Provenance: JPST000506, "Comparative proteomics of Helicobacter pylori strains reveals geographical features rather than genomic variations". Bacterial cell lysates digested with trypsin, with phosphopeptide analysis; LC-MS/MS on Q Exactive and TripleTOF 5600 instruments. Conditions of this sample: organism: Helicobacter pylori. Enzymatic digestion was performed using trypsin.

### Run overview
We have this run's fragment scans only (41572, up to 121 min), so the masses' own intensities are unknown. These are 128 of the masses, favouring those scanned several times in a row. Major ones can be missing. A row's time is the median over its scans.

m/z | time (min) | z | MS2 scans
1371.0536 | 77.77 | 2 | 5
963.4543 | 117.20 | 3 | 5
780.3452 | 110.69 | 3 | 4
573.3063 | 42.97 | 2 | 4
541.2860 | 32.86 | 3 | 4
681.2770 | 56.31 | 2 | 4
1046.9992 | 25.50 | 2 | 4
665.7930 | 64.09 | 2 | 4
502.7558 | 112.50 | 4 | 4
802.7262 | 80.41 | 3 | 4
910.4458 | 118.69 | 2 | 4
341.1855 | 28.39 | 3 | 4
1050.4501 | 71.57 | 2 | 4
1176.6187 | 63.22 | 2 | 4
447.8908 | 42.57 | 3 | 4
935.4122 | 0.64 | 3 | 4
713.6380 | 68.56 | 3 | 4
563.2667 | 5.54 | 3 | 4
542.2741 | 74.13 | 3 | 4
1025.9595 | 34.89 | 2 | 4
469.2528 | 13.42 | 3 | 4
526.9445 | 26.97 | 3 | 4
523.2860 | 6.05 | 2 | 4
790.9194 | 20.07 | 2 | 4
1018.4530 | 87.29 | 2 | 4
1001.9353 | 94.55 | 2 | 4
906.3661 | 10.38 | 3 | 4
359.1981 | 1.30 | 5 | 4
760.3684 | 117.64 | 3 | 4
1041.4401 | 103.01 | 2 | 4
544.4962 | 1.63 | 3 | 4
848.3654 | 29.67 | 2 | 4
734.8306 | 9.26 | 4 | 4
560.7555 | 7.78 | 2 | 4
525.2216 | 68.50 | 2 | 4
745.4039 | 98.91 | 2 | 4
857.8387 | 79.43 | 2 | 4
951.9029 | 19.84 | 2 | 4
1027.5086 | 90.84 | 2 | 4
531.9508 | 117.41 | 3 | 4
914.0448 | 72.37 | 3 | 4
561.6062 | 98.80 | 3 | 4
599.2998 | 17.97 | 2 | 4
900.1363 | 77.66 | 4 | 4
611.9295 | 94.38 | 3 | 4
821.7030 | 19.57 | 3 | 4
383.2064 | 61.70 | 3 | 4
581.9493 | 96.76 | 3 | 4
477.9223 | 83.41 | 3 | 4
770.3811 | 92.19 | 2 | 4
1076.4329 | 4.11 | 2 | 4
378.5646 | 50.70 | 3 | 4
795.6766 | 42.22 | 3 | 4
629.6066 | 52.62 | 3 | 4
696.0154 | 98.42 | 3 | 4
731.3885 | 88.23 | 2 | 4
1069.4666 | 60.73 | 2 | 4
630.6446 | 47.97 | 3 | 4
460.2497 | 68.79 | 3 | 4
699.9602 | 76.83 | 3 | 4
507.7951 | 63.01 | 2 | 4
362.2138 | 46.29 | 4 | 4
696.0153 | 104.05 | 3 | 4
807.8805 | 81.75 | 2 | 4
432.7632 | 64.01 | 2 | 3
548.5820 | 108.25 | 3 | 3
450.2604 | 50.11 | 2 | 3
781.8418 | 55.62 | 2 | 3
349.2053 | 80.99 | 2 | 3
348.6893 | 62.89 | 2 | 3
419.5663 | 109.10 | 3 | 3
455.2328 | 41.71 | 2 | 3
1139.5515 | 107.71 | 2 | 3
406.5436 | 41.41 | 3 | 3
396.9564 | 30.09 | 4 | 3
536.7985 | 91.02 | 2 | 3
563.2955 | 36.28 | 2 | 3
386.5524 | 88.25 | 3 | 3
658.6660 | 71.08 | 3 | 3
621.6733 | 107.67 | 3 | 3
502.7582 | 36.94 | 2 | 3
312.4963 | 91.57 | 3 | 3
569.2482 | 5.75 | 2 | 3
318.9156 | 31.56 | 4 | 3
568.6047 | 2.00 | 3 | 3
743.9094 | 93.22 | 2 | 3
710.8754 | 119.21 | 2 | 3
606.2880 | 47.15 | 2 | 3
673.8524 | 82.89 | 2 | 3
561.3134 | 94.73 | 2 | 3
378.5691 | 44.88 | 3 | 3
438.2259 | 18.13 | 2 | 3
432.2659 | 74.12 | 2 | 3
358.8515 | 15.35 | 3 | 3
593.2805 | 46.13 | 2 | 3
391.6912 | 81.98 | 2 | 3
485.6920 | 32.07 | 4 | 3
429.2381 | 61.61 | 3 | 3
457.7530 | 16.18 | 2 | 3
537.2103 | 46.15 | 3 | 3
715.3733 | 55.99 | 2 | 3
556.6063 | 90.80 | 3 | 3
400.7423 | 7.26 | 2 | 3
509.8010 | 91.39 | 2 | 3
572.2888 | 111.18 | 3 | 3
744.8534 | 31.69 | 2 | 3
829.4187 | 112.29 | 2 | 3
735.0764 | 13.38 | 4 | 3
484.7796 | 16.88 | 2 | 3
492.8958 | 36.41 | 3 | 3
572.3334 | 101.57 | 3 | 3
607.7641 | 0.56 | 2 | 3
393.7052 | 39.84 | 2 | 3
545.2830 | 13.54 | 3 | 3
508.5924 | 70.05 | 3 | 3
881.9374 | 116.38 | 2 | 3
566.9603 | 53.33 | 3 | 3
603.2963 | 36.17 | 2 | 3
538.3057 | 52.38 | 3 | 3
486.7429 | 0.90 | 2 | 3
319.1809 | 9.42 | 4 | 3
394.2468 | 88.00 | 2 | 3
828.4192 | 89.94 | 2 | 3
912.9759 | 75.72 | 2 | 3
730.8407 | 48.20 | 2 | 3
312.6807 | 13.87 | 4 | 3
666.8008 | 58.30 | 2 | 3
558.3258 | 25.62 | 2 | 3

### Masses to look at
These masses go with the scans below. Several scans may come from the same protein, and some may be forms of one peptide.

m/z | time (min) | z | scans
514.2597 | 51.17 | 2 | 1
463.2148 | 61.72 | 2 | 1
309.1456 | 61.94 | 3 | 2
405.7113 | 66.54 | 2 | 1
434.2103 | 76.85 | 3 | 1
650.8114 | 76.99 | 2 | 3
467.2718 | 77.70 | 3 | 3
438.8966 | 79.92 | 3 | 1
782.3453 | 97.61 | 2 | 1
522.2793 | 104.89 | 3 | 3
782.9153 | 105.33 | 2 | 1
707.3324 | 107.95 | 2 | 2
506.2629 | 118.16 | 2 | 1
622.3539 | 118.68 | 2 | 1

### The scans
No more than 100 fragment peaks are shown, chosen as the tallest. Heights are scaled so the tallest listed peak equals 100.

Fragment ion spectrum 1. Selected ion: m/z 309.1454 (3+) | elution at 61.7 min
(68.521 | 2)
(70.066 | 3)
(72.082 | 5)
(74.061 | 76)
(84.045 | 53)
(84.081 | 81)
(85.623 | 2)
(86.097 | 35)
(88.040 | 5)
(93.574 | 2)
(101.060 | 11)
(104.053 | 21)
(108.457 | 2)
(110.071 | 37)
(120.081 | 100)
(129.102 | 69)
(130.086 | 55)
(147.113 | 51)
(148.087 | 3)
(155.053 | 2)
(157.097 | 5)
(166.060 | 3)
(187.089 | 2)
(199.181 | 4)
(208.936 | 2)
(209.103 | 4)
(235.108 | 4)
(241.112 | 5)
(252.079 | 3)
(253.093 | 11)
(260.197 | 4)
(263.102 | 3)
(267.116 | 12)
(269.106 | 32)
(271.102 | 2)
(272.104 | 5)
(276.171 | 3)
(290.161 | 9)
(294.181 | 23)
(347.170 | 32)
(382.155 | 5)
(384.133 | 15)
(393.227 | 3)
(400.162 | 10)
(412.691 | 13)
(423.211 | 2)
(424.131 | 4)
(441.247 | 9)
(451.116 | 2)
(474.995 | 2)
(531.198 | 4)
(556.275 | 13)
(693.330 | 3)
What it could be:
- TMHDFFK	confident, 99%
Fragment assignments:
y1^2 74.061
K-NH3 immonium 84.081
D immonium 88.040
M immonium 104.053
H immonium 110.071
F immonium 120.081
y1-H2O 129.102
y1-NH3 130.086
y1 147.113
int. DF-CO 235.108
int. MH-CO 241.112
int. HD 253.093
int. DF 263.102
int. MH 269.106
y2-H2O 276.171
y2 294.181
y5^2 347.170
int. MHD 384.133
int. HDF 400.162
y6^2 412.691
y3 441.247
int. MHDF 531.198
y4 556.275
y5 693.330

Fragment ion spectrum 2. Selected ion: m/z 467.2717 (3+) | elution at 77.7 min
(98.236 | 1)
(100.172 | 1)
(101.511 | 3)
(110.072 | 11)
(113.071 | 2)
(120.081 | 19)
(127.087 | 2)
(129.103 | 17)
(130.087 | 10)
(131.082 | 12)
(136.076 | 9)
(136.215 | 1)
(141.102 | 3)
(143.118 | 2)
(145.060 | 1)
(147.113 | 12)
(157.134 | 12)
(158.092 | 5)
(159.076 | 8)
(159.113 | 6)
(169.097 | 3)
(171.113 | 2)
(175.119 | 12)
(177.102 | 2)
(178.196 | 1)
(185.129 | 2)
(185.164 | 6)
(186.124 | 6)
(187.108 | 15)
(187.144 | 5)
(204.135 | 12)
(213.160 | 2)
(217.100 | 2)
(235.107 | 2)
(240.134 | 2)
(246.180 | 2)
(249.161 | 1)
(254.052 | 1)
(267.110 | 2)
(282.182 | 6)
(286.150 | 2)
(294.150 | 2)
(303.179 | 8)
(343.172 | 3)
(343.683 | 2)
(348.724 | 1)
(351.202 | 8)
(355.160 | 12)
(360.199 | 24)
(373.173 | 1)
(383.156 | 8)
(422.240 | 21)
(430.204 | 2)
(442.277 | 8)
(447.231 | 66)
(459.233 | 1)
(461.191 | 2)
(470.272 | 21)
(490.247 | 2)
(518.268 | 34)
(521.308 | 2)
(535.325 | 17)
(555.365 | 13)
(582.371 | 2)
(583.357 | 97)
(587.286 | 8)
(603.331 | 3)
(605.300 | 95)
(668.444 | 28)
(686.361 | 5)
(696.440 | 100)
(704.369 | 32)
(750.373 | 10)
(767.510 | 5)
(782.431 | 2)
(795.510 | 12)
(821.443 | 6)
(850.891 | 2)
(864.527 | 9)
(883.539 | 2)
What it could be:
- REALLIVSASGGAR	confident, 99%
Fragment assignments:
int. SA-CO 131.082
int. SG 145.060
int. AL-CO 157.134
y1-NH3 158.092
int. SA 159.076
int. VS-CO 159.113
int. VS-H2O 169.097
y1 175.119
int. AL 185.129
int. IV-CO 185.164
int. VS 187.108
int. IV 213.160
b2 286.150
y7-H2O^2 294.150
y3 303.179
y4-NH3 343.172
y8-H2O^2 343.683
b6^2 348.724
y4 360.199
y5-NH3 430.204
a4 442.277
y5 447.231
b4 470.272
y6 518.268
a5 555.365
b5 583.357
y7-H2O 587.286
y7 605.300
a6 668.444
y8-H2O 686.361
b6 696.440
y8 704.369
a7 767.510
b7 795.510
b8-H2O 864.527

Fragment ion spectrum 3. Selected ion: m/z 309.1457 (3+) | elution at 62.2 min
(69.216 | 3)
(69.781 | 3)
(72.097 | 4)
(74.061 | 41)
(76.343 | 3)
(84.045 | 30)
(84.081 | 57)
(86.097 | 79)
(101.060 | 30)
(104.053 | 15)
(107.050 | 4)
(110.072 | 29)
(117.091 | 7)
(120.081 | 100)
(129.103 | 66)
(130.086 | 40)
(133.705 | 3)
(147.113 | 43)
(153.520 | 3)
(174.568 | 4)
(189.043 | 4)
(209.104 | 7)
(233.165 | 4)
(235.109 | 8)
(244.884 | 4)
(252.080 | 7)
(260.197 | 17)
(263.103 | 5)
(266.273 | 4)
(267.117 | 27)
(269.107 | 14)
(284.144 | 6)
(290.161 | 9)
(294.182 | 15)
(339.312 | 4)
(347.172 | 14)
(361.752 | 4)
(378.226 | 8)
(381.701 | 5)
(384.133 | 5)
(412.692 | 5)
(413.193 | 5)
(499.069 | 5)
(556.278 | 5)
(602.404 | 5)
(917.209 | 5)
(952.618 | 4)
Same precursor as scan 1. Shared peaks include that scan's y1, y1^2, y2, y4, y5^2 and y6^2.
What it could be:
- TMHDFFK	confident, 99%
Fragment assignments:
y1^2 74.061
K-NH3 immonium 84.081
M immonium 104.053
H immonium 110.072
F immonium 120.081
y1-H2O 129.103
y1-NH3 130.086
y1 147.113
y2 294.182
y5^2 347.172
int. MHD 384.133
y6^2 412.692
y6^2+i 413.193
y4 556.278

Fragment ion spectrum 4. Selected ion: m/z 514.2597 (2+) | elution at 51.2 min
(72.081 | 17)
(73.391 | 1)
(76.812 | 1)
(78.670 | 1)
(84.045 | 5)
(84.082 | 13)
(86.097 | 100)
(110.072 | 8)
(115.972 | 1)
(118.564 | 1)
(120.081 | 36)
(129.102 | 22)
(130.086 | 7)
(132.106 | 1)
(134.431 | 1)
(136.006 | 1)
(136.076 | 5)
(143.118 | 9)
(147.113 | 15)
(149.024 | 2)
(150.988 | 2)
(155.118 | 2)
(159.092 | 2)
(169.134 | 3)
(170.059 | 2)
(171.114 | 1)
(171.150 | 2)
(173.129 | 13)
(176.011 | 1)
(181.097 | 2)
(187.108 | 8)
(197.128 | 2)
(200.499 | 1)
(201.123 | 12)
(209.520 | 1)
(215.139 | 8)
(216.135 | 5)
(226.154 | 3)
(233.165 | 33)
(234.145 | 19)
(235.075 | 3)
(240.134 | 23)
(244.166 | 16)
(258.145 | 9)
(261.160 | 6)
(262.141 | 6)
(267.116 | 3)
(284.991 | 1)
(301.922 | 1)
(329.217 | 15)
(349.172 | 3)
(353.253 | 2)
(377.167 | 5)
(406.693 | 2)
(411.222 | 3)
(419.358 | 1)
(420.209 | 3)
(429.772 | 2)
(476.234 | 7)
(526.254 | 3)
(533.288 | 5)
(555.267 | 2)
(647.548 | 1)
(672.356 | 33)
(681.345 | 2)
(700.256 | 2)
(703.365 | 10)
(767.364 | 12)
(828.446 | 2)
What it could be:
- LFSM(+15.99)IADSK	confident, 99%
Fragment assignments:
K-NH3 immonium 84.082
L/I immonium 86.097
F immonium 120.081
y1-H2O 129.102
y1-NH3 130.086
y1 147.113
y2-H2O 216.135
a2 233.165
y2 234.145
int. SM(+15.99) 235.075
y5-H2O^2 258.145
b2 261.160
y3 349.172
y4 420.209
y5 533.288
y7-CH4SO 703.365
y7 767.364
Looks chimeric with: ISGVPVVDDK, charge 2, m/z 514.78; its peaks: b2 201.123, y2 262.141, y3 377.167, y4 476.234, y6 672.356, y8 828.446

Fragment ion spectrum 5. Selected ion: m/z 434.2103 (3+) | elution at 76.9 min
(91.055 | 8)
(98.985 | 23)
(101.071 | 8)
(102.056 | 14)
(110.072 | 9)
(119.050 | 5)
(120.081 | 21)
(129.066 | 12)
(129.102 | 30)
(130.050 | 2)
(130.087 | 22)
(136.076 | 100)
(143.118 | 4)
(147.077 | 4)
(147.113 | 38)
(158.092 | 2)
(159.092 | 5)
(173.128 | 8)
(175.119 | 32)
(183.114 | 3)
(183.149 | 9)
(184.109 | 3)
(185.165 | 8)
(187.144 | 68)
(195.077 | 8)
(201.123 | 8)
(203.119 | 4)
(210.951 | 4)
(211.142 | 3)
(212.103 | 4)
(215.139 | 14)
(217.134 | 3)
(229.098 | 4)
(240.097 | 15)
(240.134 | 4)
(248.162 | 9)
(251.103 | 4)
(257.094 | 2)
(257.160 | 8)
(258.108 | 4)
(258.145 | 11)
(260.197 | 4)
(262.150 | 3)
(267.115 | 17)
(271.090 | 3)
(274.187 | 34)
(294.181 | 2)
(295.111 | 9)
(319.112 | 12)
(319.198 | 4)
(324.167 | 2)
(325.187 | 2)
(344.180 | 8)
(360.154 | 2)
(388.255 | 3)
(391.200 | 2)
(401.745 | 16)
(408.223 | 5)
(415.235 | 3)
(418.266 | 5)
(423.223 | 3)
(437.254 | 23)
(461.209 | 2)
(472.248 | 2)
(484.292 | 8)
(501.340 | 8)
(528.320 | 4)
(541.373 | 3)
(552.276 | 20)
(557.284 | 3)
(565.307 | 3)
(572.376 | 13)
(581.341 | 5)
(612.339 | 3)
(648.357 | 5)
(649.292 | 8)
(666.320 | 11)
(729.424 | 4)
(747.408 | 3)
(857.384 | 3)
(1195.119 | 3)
What it could be:
- TIEQYNDYVR	confident, 99%
Fragment assignments:
Q immonium 101.071
E immonium 102.056
Y immonium 136.076
y1-NH3 158.092
y1 175.119
a2 187.144
b2 215.139
int. EQ-H2O 240.097
y2-NH3 257.160
int. EQ 258.108
y2 274.187
b3 344.180
y3 437.254
b4 472.248
y4 552.276
y5-NH3 649.292
y5 666.320

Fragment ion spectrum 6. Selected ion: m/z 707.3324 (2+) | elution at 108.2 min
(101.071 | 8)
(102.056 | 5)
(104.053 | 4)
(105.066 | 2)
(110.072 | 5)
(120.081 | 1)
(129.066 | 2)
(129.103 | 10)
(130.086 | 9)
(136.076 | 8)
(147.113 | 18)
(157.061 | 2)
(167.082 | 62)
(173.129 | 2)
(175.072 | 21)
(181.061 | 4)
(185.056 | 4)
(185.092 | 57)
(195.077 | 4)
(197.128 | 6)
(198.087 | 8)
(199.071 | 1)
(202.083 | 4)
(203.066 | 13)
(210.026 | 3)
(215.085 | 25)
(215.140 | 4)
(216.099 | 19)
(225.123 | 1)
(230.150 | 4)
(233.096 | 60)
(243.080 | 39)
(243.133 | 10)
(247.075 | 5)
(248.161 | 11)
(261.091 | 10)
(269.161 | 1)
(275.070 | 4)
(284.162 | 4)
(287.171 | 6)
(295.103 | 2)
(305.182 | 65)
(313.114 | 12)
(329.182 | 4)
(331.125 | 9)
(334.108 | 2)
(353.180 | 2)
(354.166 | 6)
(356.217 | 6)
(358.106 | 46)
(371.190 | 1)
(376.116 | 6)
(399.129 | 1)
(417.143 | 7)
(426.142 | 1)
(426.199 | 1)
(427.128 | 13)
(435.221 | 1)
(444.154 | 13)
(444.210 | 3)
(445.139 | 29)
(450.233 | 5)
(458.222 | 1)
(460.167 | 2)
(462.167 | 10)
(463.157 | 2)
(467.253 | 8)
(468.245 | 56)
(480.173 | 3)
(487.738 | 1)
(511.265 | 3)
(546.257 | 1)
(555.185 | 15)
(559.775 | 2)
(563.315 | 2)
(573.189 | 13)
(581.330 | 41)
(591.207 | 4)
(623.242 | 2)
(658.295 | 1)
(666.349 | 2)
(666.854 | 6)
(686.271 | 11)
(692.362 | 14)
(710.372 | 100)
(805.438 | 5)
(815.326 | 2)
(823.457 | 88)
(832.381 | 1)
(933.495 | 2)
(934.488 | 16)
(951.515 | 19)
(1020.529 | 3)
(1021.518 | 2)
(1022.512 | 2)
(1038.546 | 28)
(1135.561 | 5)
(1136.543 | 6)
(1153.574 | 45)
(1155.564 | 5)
What it could be:
- EMDSQIELYGTK	confident, 99%
Fragment assignments:
Q immonium 101.071
a1 102.056
M immonium 104.053
y1-H2O 129.103
y1-NH3 130.086
Y immonium 136.076
y1 147.113
int. DS-CO 175.072
int. DS-H2O 185.056
int. SQ-H2O 198.087
int. DS 203.066
int. IE-CO 215.140
int. SQ 216.099
int. IE-H2O 225.123
y2-H2O 230.150
a2 233.096
b2-H2O 243.080
int. IE 243.133
int. MD 247.075
y2 248.161
b2 261.091
y3-H2O 287.171
y3 305.182
int. DSQ-H2O 313.114
int. SQI 329.182
int. DSQ 331.125
int. MDS 334.108
int. QIE-H2O 353.180
int. IEL 356.217
b3-H2O 358.106
int. QIE 371.190
b3 376.116
int. LYGT 435.221
int. DSQI 444.210
b4-H2O 445.139
y4-H2O 450.233
int. SQIE 458.222
int. MDSQ 462.167
y8-H2O^2 467.253
y4 468.245
y9-NH3^2 511.265
y5-H2O 563.315
y5 581.330
b5 591.207
y6-H2O 692.362
y6 710.372
b7-H2O 815.326
y7 823.457
y8-NH3 934.488
y8 951.515
y9-H2O 1020.529
y9-NH3 1021.518
y9 1038.546
y10-H2O 1135.561
y10-NH3 1136.543
y10 1153.574

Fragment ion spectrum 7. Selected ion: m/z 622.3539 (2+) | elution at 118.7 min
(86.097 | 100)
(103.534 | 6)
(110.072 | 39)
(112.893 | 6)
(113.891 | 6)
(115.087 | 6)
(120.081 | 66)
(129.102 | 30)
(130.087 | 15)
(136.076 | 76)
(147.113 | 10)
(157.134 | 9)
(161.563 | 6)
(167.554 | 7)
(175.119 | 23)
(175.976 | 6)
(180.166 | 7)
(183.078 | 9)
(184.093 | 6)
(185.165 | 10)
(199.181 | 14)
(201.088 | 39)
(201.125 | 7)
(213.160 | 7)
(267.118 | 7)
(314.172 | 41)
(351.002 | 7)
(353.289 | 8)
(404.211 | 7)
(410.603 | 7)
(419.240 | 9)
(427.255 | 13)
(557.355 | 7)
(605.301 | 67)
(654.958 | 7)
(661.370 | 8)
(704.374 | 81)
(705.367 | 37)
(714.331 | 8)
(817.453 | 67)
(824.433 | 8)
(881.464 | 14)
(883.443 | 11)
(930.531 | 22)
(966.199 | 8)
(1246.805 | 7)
Compared with scan 2, this peptide measures about 156.10 Da lighter. The peaks in common include scan 2's y1, y7 and y8. Moved by the same mass: scan 2's b4 to 314.172 (b3 here), b5 to 427.255 (b4 here).
What it could be:
- EALLIVSASGGAR	confident, 99%
Fragment assignments:
L/I immonium 86.097
y1 175.119
b2-H2O 183.078
int. IV-CO 185.165
b2 201.088
int. IV 213.160
b3 314.172
b4 427.255
y7 605.301
y8 704.374
y9 817.453
y10 930.531

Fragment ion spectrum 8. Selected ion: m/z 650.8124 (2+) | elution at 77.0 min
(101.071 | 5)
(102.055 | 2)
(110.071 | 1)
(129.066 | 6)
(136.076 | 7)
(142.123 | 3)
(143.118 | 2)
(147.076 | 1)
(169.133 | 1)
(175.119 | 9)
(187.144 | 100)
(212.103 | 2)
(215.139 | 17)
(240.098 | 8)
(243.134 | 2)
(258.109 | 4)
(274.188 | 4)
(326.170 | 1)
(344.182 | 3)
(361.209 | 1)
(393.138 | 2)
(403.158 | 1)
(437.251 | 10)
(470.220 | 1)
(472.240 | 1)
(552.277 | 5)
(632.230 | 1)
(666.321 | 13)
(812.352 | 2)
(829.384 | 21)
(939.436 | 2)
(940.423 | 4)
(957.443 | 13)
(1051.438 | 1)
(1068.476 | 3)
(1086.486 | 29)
The same neutral mass as scan 5, at another charge and at about the same time. The peaks in common include that scan's b2, b3, b4, y1, y2, y3, y4 and y5.
What it could be:
- TIEQYNDYVR	confident, 99%
Fragment assignments:
Q immonium 101.071
E immonium 102.055
Y immonium 136.076
y1 175.119
a2 187.144
b2 215.139
int. EQ-H2O 240.098
int. IE 243.134
int. EQ 258.109
y2 274.188
b3-H2O 326.170
b3 344.182
int. YND 393.138
y3 437.251
y7-H2O^2 470.220
b4 472.240
y4 552.277
y5 666.321
y6-NH3 812.352
y6 829.384
y7-H2O 939.436
y7-NH3 940.423
y7 957.443
y8-H2O 1068.476
y8 1086.486

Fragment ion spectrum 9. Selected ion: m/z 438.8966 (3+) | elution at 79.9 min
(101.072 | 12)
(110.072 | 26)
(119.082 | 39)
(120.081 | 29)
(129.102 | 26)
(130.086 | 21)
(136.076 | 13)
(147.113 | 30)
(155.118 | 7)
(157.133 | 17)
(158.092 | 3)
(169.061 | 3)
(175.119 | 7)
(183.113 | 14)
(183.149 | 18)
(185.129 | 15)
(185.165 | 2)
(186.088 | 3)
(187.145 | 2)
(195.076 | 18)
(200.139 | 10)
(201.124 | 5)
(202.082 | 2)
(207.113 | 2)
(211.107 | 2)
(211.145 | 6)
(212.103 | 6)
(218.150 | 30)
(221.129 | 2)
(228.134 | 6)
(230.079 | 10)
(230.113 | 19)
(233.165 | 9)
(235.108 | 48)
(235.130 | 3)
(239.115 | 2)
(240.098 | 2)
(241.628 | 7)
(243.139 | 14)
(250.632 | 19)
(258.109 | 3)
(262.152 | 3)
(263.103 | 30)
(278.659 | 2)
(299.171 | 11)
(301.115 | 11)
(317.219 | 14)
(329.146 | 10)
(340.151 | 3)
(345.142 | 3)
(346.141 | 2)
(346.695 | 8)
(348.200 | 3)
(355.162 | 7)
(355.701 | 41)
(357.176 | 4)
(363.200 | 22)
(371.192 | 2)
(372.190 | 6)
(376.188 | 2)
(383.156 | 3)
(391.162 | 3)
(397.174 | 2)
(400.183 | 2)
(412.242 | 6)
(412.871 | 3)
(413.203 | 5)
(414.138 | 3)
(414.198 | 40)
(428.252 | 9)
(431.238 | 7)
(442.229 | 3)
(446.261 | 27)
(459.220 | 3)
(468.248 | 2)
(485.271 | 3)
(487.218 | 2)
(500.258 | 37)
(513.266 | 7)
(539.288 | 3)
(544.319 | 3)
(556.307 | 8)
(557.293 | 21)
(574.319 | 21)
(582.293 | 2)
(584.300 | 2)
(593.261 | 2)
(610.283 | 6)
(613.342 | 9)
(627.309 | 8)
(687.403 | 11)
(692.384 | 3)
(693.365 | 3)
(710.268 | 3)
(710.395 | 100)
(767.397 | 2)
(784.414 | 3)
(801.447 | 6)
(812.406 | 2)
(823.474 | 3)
What it could be:
- TQDFIPIHTSR	confident, 99%
Fragment assignments:
Q immonium 101.072
H immonium 110.072
F immonium 120.081
y1-NH3 158.092
y1 175.119
b2-H2O 212.103
b2 230.113
y4-H2O^2 241.628
y4^2 250.632
y2 262.152
b3 345.142
y6-H2O^2 346.695
int. PIH 348.200
y6^2 355.701
y3 363.200
int. DFI 376.188
int. QDF 391.162
y7^2 412.242
y4 500.258
y5 613.342
y6-H2O 692.384
y6-NH3 693.365
y6 710.395
y7 823.474
Looks chimeric with: LANDVNLQEVAK, charge 3, m/z 438.57; its peaks: y1 147.113, b2 185.129, y2 218.150, b3 299.171, y3 317.219, b4 414.198, y4 446.261, b5 513.266, y5 574.319, b6 627.309, y6 687.403, y7 801.447

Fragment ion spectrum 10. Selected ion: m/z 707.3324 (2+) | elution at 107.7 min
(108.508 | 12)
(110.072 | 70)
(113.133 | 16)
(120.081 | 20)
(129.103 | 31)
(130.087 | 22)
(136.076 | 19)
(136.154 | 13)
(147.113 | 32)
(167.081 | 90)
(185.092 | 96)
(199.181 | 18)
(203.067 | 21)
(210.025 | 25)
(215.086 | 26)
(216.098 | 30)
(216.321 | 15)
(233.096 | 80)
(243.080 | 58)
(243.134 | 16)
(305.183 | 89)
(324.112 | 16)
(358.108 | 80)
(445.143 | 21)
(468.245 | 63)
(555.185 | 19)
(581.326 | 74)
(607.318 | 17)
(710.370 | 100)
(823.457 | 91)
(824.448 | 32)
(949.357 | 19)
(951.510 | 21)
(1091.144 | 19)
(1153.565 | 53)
What it could be:
- EMDSQIELYSAK	fairly confident, 85%
- another sequence or form	doubtful, 15%
Fragment assignments:
y1-H2O 129.103
y1-NH3 130.087
Y immonium 136.076
y1 147.113
int. DS 203.067
int. SQ 216.098
a2 233.096
b2-H2O 243.080
int. IE 243.134
y3 305.183
b3-H2O 358.108
b4-H2O 445.143
y4 468.245
y5 581.326
y6 710.370
y7 823.457
y8 951.510
y10 1153.565

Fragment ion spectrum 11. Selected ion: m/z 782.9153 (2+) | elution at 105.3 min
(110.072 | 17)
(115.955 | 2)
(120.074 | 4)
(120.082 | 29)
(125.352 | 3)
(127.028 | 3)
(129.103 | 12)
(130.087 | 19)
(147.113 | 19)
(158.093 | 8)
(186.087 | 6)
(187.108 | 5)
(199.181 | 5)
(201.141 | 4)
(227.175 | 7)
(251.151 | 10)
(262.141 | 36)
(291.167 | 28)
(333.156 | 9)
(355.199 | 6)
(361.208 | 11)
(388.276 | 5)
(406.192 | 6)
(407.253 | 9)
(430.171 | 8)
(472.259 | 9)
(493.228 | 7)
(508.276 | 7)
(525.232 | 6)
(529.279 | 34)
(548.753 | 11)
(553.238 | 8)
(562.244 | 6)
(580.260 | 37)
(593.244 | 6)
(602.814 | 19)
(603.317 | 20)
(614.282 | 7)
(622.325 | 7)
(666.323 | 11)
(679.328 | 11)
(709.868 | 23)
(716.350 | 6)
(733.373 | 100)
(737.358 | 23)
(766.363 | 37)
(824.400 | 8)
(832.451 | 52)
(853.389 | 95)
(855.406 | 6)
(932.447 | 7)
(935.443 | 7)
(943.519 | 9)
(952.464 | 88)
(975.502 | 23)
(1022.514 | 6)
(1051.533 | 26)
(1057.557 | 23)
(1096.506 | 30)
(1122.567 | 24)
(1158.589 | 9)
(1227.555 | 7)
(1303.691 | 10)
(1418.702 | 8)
What it could be:
- HLRPNDPLNFVDK	confident, 99%
Fragment assignments:
H immonium 110.072
F immonium 120.082
y1-H2O 129.103
y1-NH3 130.087
y1 147.113
b2 251.151
y2 262.141
y3 361.208
b3 407.253
b8^2 472.259
y4 508.276
b9^2 529.279
b10^2 602.814
b10^2+i 603.317
y5 622.325
b12^2 709.868
b6-NH3 716.350
b6 733.373
y7 832.451
b8 943.519
b9 1057.557
y10 1158.589
b11 1303.691
b12 1418.702
Looks chimeric with: ATHENIASSQGMAVVSSVSSDGSK, charge 3, m/z 783.71; its peaks: y3 291.167, y4 406.192, y5 493.228, b5 553.238, y6 580.260, b6 666.323, y7 679.328, b7 737.358, y8 766.363, y9 853.389, y10 952.464, y11 1051.533, b11 1096.506, y12 1122.567

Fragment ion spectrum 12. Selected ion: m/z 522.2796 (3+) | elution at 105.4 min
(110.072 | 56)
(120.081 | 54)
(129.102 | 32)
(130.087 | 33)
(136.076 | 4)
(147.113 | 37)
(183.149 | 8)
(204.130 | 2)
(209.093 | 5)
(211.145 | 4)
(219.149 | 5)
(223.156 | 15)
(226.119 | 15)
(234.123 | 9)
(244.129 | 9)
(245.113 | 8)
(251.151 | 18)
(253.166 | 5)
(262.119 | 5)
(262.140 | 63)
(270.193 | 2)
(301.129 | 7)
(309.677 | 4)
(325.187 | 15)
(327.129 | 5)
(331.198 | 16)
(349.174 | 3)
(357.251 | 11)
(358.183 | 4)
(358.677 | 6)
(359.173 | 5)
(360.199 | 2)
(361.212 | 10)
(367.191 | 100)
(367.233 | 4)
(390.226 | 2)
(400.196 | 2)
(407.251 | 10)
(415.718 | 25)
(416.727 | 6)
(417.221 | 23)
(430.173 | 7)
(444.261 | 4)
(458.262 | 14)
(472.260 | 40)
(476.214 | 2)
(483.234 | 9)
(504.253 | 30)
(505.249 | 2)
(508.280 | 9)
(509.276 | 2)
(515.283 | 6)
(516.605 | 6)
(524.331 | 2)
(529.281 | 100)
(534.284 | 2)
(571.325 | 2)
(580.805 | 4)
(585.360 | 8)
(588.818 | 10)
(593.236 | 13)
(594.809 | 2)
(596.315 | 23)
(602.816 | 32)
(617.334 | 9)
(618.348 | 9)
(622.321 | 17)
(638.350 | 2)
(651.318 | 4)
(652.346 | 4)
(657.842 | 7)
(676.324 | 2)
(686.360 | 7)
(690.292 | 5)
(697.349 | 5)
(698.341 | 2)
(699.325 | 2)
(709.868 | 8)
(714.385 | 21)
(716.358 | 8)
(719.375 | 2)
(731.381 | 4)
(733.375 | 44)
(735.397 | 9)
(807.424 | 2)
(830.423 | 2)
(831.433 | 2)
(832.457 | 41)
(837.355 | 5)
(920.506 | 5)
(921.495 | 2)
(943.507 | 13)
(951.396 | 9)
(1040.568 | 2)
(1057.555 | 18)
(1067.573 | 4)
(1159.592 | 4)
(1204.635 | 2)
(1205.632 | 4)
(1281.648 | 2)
Same neutral mass as scan 11, at another charge and at about the same time. Shared peaks include that scan's b10^2, b12^2, y1, y2, y3, y4, y5 and y7.
What it could be:
- HLRPNDPLNFVDK	confident, 99%
Fragment assignments:
H immonium 110.072
F immonium 120.081
y1-H2O 129.102
y1-NH3 130.087
y1 147.113
int. PL-CO 183.149
b3^2 204.130
int. PL 211.145
a2 223.156
int. NF-CO 234.123
y2-H2O 244.129
y2-NH3 245.113
b2 251.151
int. NF 262.119
y2 262.140
int. LR 270.193
b5^2 309.677
int. PLN 325.187
int. PND 327.129
b6-H2O^2 358.183
b6-NH3^2 358.677
y3 361.212
b6^2 367.191
b3-NH3 390.226
b3 407.251
b7^2 415.718
y7^2 416.727
b8^2 472.260
int. NFVD 476.214
int. RPND 483.234
y4 508.280
parent-NH3^3 516.605
b9^2 529.281
int. PLNFV 571.325
b10^2 602.816
b5 618.348
y5 622.321
b11^2 652.346
y11^2 657.842
b12^2 709.868
y12^2 714.385
b6 733.375
y6 735.397
b7 830.423
b7+i 831.433
y7 832.457
b8 943.507
b9 1057.555
b10 1204.635
Looks chimeric with: YHEYPFNLSGGQR, charge 3, m/z 523.25; its peaks: b2 301.129, y3 360.199, y4 417.221, b3 430.173, y5 504.253, b4 593.236, y6 617.334, b5 690.292, y7 731.381, b6 837.355, b7 951.396

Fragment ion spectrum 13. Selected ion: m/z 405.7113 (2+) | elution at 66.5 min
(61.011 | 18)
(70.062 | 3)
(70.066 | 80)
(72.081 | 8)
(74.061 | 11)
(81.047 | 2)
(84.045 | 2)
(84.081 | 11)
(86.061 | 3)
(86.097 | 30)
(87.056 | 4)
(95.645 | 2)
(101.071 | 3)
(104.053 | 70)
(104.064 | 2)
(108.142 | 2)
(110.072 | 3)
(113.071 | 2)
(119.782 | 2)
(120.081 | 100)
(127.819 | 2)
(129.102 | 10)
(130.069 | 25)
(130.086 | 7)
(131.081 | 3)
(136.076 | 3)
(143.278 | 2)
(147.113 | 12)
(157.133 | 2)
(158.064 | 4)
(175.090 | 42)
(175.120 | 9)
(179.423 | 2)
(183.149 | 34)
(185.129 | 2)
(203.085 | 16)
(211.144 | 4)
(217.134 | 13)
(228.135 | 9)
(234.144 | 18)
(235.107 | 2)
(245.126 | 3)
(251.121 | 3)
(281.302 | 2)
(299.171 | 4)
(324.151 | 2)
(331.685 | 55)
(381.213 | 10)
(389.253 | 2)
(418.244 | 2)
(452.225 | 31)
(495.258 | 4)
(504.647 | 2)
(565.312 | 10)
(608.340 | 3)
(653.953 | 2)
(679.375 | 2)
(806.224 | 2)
What it could be:
- MALNFSK	fairly confident, 95%
Fragment assignments:
K-NH3 immonium 84.081
L/I immonium 86.097
N immonium 87.056
M immonium 104.053
F immonium 120.081
y1-H2O 129.102
y1-NH3 130.086
y1 147.113
int. AL-CO 157.133
a2 175.090
int. AL 185.129
b2 203.085
int. LN 228.135
y2 234.144
int. FS 235.107
int. ALN 299.171
y3 381.213
y4 495.258
y5 608.340
y6 679.375

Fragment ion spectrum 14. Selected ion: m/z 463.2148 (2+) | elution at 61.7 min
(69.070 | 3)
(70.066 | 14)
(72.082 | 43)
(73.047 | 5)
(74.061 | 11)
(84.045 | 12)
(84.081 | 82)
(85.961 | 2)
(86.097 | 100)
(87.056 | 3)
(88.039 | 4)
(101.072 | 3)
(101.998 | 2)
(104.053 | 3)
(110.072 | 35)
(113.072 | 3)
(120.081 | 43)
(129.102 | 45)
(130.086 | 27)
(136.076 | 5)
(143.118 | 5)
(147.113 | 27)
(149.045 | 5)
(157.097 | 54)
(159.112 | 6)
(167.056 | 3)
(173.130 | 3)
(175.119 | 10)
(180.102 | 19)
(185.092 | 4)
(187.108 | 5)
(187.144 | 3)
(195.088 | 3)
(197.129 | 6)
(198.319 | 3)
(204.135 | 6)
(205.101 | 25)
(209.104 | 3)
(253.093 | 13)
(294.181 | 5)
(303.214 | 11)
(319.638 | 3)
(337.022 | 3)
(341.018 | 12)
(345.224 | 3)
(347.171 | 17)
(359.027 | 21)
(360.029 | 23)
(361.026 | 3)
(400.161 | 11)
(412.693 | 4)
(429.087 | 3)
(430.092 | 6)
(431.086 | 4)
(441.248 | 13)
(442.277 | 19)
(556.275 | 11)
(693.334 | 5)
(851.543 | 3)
Same neutral mass as scan 3, at another charge and at about the same time. The peaks in common include scan 3's y1, y2, y4, y5^2 and y6^2.
What it could be:
- TMHDFFK	confident, 99%
Fragment assignments:
a1 74.061
K-NH3 immonium 84.081
D immonium 88.039
M immonium 104.053
H immonium 110.072
F immonium 120.081
y1-H2O 129.102
y1-NH3 130.086
y1 147.113
a2 205.101
y2 294.181
y5^2 347.171
int. HDF 400.161
y6^2 412.693
y3 441.248
y4 556.275
y5 693.334

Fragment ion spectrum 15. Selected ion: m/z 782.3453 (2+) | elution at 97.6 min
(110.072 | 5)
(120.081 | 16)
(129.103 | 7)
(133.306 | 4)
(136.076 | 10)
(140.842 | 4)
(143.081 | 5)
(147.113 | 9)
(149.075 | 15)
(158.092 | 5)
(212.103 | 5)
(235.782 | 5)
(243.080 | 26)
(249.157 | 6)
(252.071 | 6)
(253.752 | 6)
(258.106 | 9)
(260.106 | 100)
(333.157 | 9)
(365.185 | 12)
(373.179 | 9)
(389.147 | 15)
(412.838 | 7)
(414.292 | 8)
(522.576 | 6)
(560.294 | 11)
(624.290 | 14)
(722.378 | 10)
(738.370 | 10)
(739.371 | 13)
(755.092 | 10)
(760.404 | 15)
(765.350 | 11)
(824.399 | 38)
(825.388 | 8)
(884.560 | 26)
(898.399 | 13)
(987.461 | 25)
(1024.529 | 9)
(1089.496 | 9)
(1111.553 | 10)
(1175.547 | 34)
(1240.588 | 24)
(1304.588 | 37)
What it could be:
- MQESTYSLMQM(+15.99)AK	fairly confident, 95%
Fragment assignments:
y1-H2O 129.103
Y immonium 136.076
y1 147.113
b2-NH3 243.080
int. QE 258.106
b2 260.106
y3 365.185
b3 389.147
y5 624.290
y7-CH4SO 760.404
y7 824.399
y8 987.461
y10 1175.547
y11-CH4SO 1240.588
y11 1304.588

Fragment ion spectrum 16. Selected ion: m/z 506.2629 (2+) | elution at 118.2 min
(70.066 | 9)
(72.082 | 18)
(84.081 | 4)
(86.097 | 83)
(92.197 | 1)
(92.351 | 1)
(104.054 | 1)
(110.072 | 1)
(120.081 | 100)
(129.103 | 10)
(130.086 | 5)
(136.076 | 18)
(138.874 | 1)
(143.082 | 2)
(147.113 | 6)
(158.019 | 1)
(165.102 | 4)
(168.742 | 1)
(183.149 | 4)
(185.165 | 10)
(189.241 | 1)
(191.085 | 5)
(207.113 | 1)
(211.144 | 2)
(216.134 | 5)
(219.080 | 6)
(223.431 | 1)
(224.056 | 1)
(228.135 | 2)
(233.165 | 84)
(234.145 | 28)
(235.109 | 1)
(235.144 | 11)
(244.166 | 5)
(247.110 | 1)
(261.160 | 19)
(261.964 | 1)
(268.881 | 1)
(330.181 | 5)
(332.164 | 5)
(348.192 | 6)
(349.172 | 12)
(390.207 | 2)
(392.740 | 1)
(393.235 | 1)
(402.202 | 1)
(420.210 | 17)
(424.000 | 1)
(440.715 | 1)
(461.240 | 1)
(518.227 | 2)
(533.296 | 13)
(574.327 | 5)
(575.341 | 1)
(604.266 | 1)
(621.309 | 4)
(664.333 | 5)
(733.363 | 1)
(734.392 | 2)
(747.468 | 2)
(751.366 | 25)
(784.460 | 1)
Relative to scan 4, the neutral mass is about 15.99 Da lighter. Shared peaks include that scan's b2, y1, y2, y3, y4 and y5. Shifted by that mass: that scan's y7 to 751.366.
What it could be:
- LFSMIADSK	confident, 99%
Fragment assignments:
K-NH3 immonium 84.081
L/I immonium 86.097
M immonium 104.054
F immonium 120.081
y1-H2O 129.103
y1-NH3 130.086
y1 147.113
int. SM-CO 191.085
int. FS-CO 207.113
y2-H2O 216.134
int. SM 219.080
a2 233.165
y2 234.145
int. FS 235.109
b2 261.160
b3-H2O 330.181
int. SMI 332.164
b3 348.192
y3 349.172
y4-H2O 402.202
y4 420.210
y8-H2O^2 440.715
y5 533.296
y6 664.333
y7-H2O 733.363
y7 751.366
Looks chimeric with: GHAIANGLPLIATNR, charge 3, m/z 506.62; its peaks: y3 390.207, y5 574.327, b7 621.309, b8 734.392

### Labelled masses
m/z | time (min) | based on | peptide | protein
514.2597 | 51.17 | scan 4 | LFSM(+15.99)IADSK | cagS
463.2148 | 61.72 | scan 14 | TMHDFFK | cagS
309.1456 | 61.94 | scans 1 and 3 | TMHDFFK | cagS
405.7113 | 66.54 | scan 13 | MALNFSK | Protein hydE (A0A7K1P1W0)
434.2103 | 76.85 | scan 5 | TIEQYNDYVR | cagS
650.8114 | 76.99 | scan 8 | TIEQYNDYVR | cagS
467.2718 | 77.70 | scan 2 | REALLIVSASGGAR | accD
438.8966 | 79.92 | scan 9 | TQDFIPIHTSR | Protein hydE (A0A7K1P1W0)
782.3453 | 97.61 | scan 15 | MQESTYSLMQM(+15.99)AK | accD
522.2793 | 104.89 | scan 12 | HLRPNDPLNFVDK | accD
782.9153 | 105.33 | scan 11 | HLRPNDPLNFVDK | accD
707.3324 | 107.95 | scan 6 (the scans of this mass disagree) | EMDSQIELYGTK | cagS
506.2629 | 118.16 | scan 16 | LFSMIADSK | cagS
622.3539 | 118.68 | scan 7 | EALLIVSASGGAR | accD

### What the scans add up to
- Scans 1, 3, 4, 5, 6, 8, 14 and 16: 4 peptides of CAG pathogenicity island protein 13 (cagS, P97227). These scans cover residues 8-16, 46-52, 137-148 and 170-179 of its 196 residues.
- Scans 2, 7, 11, 12 and 15: 4 peptides of Acetyl-coenzyme A carboxylase carboxyl transferase subunit beta (accD, A0AAE7TRG7). These scans cover residues 80-92 and 157-183 of its 289 residues.
- Scans 9 and 13: 2 peptides of Protein hydE (F7218_07505, A0A7K1P1W0). These scans cover residues 150-160 and 425-431 of its 512 residues.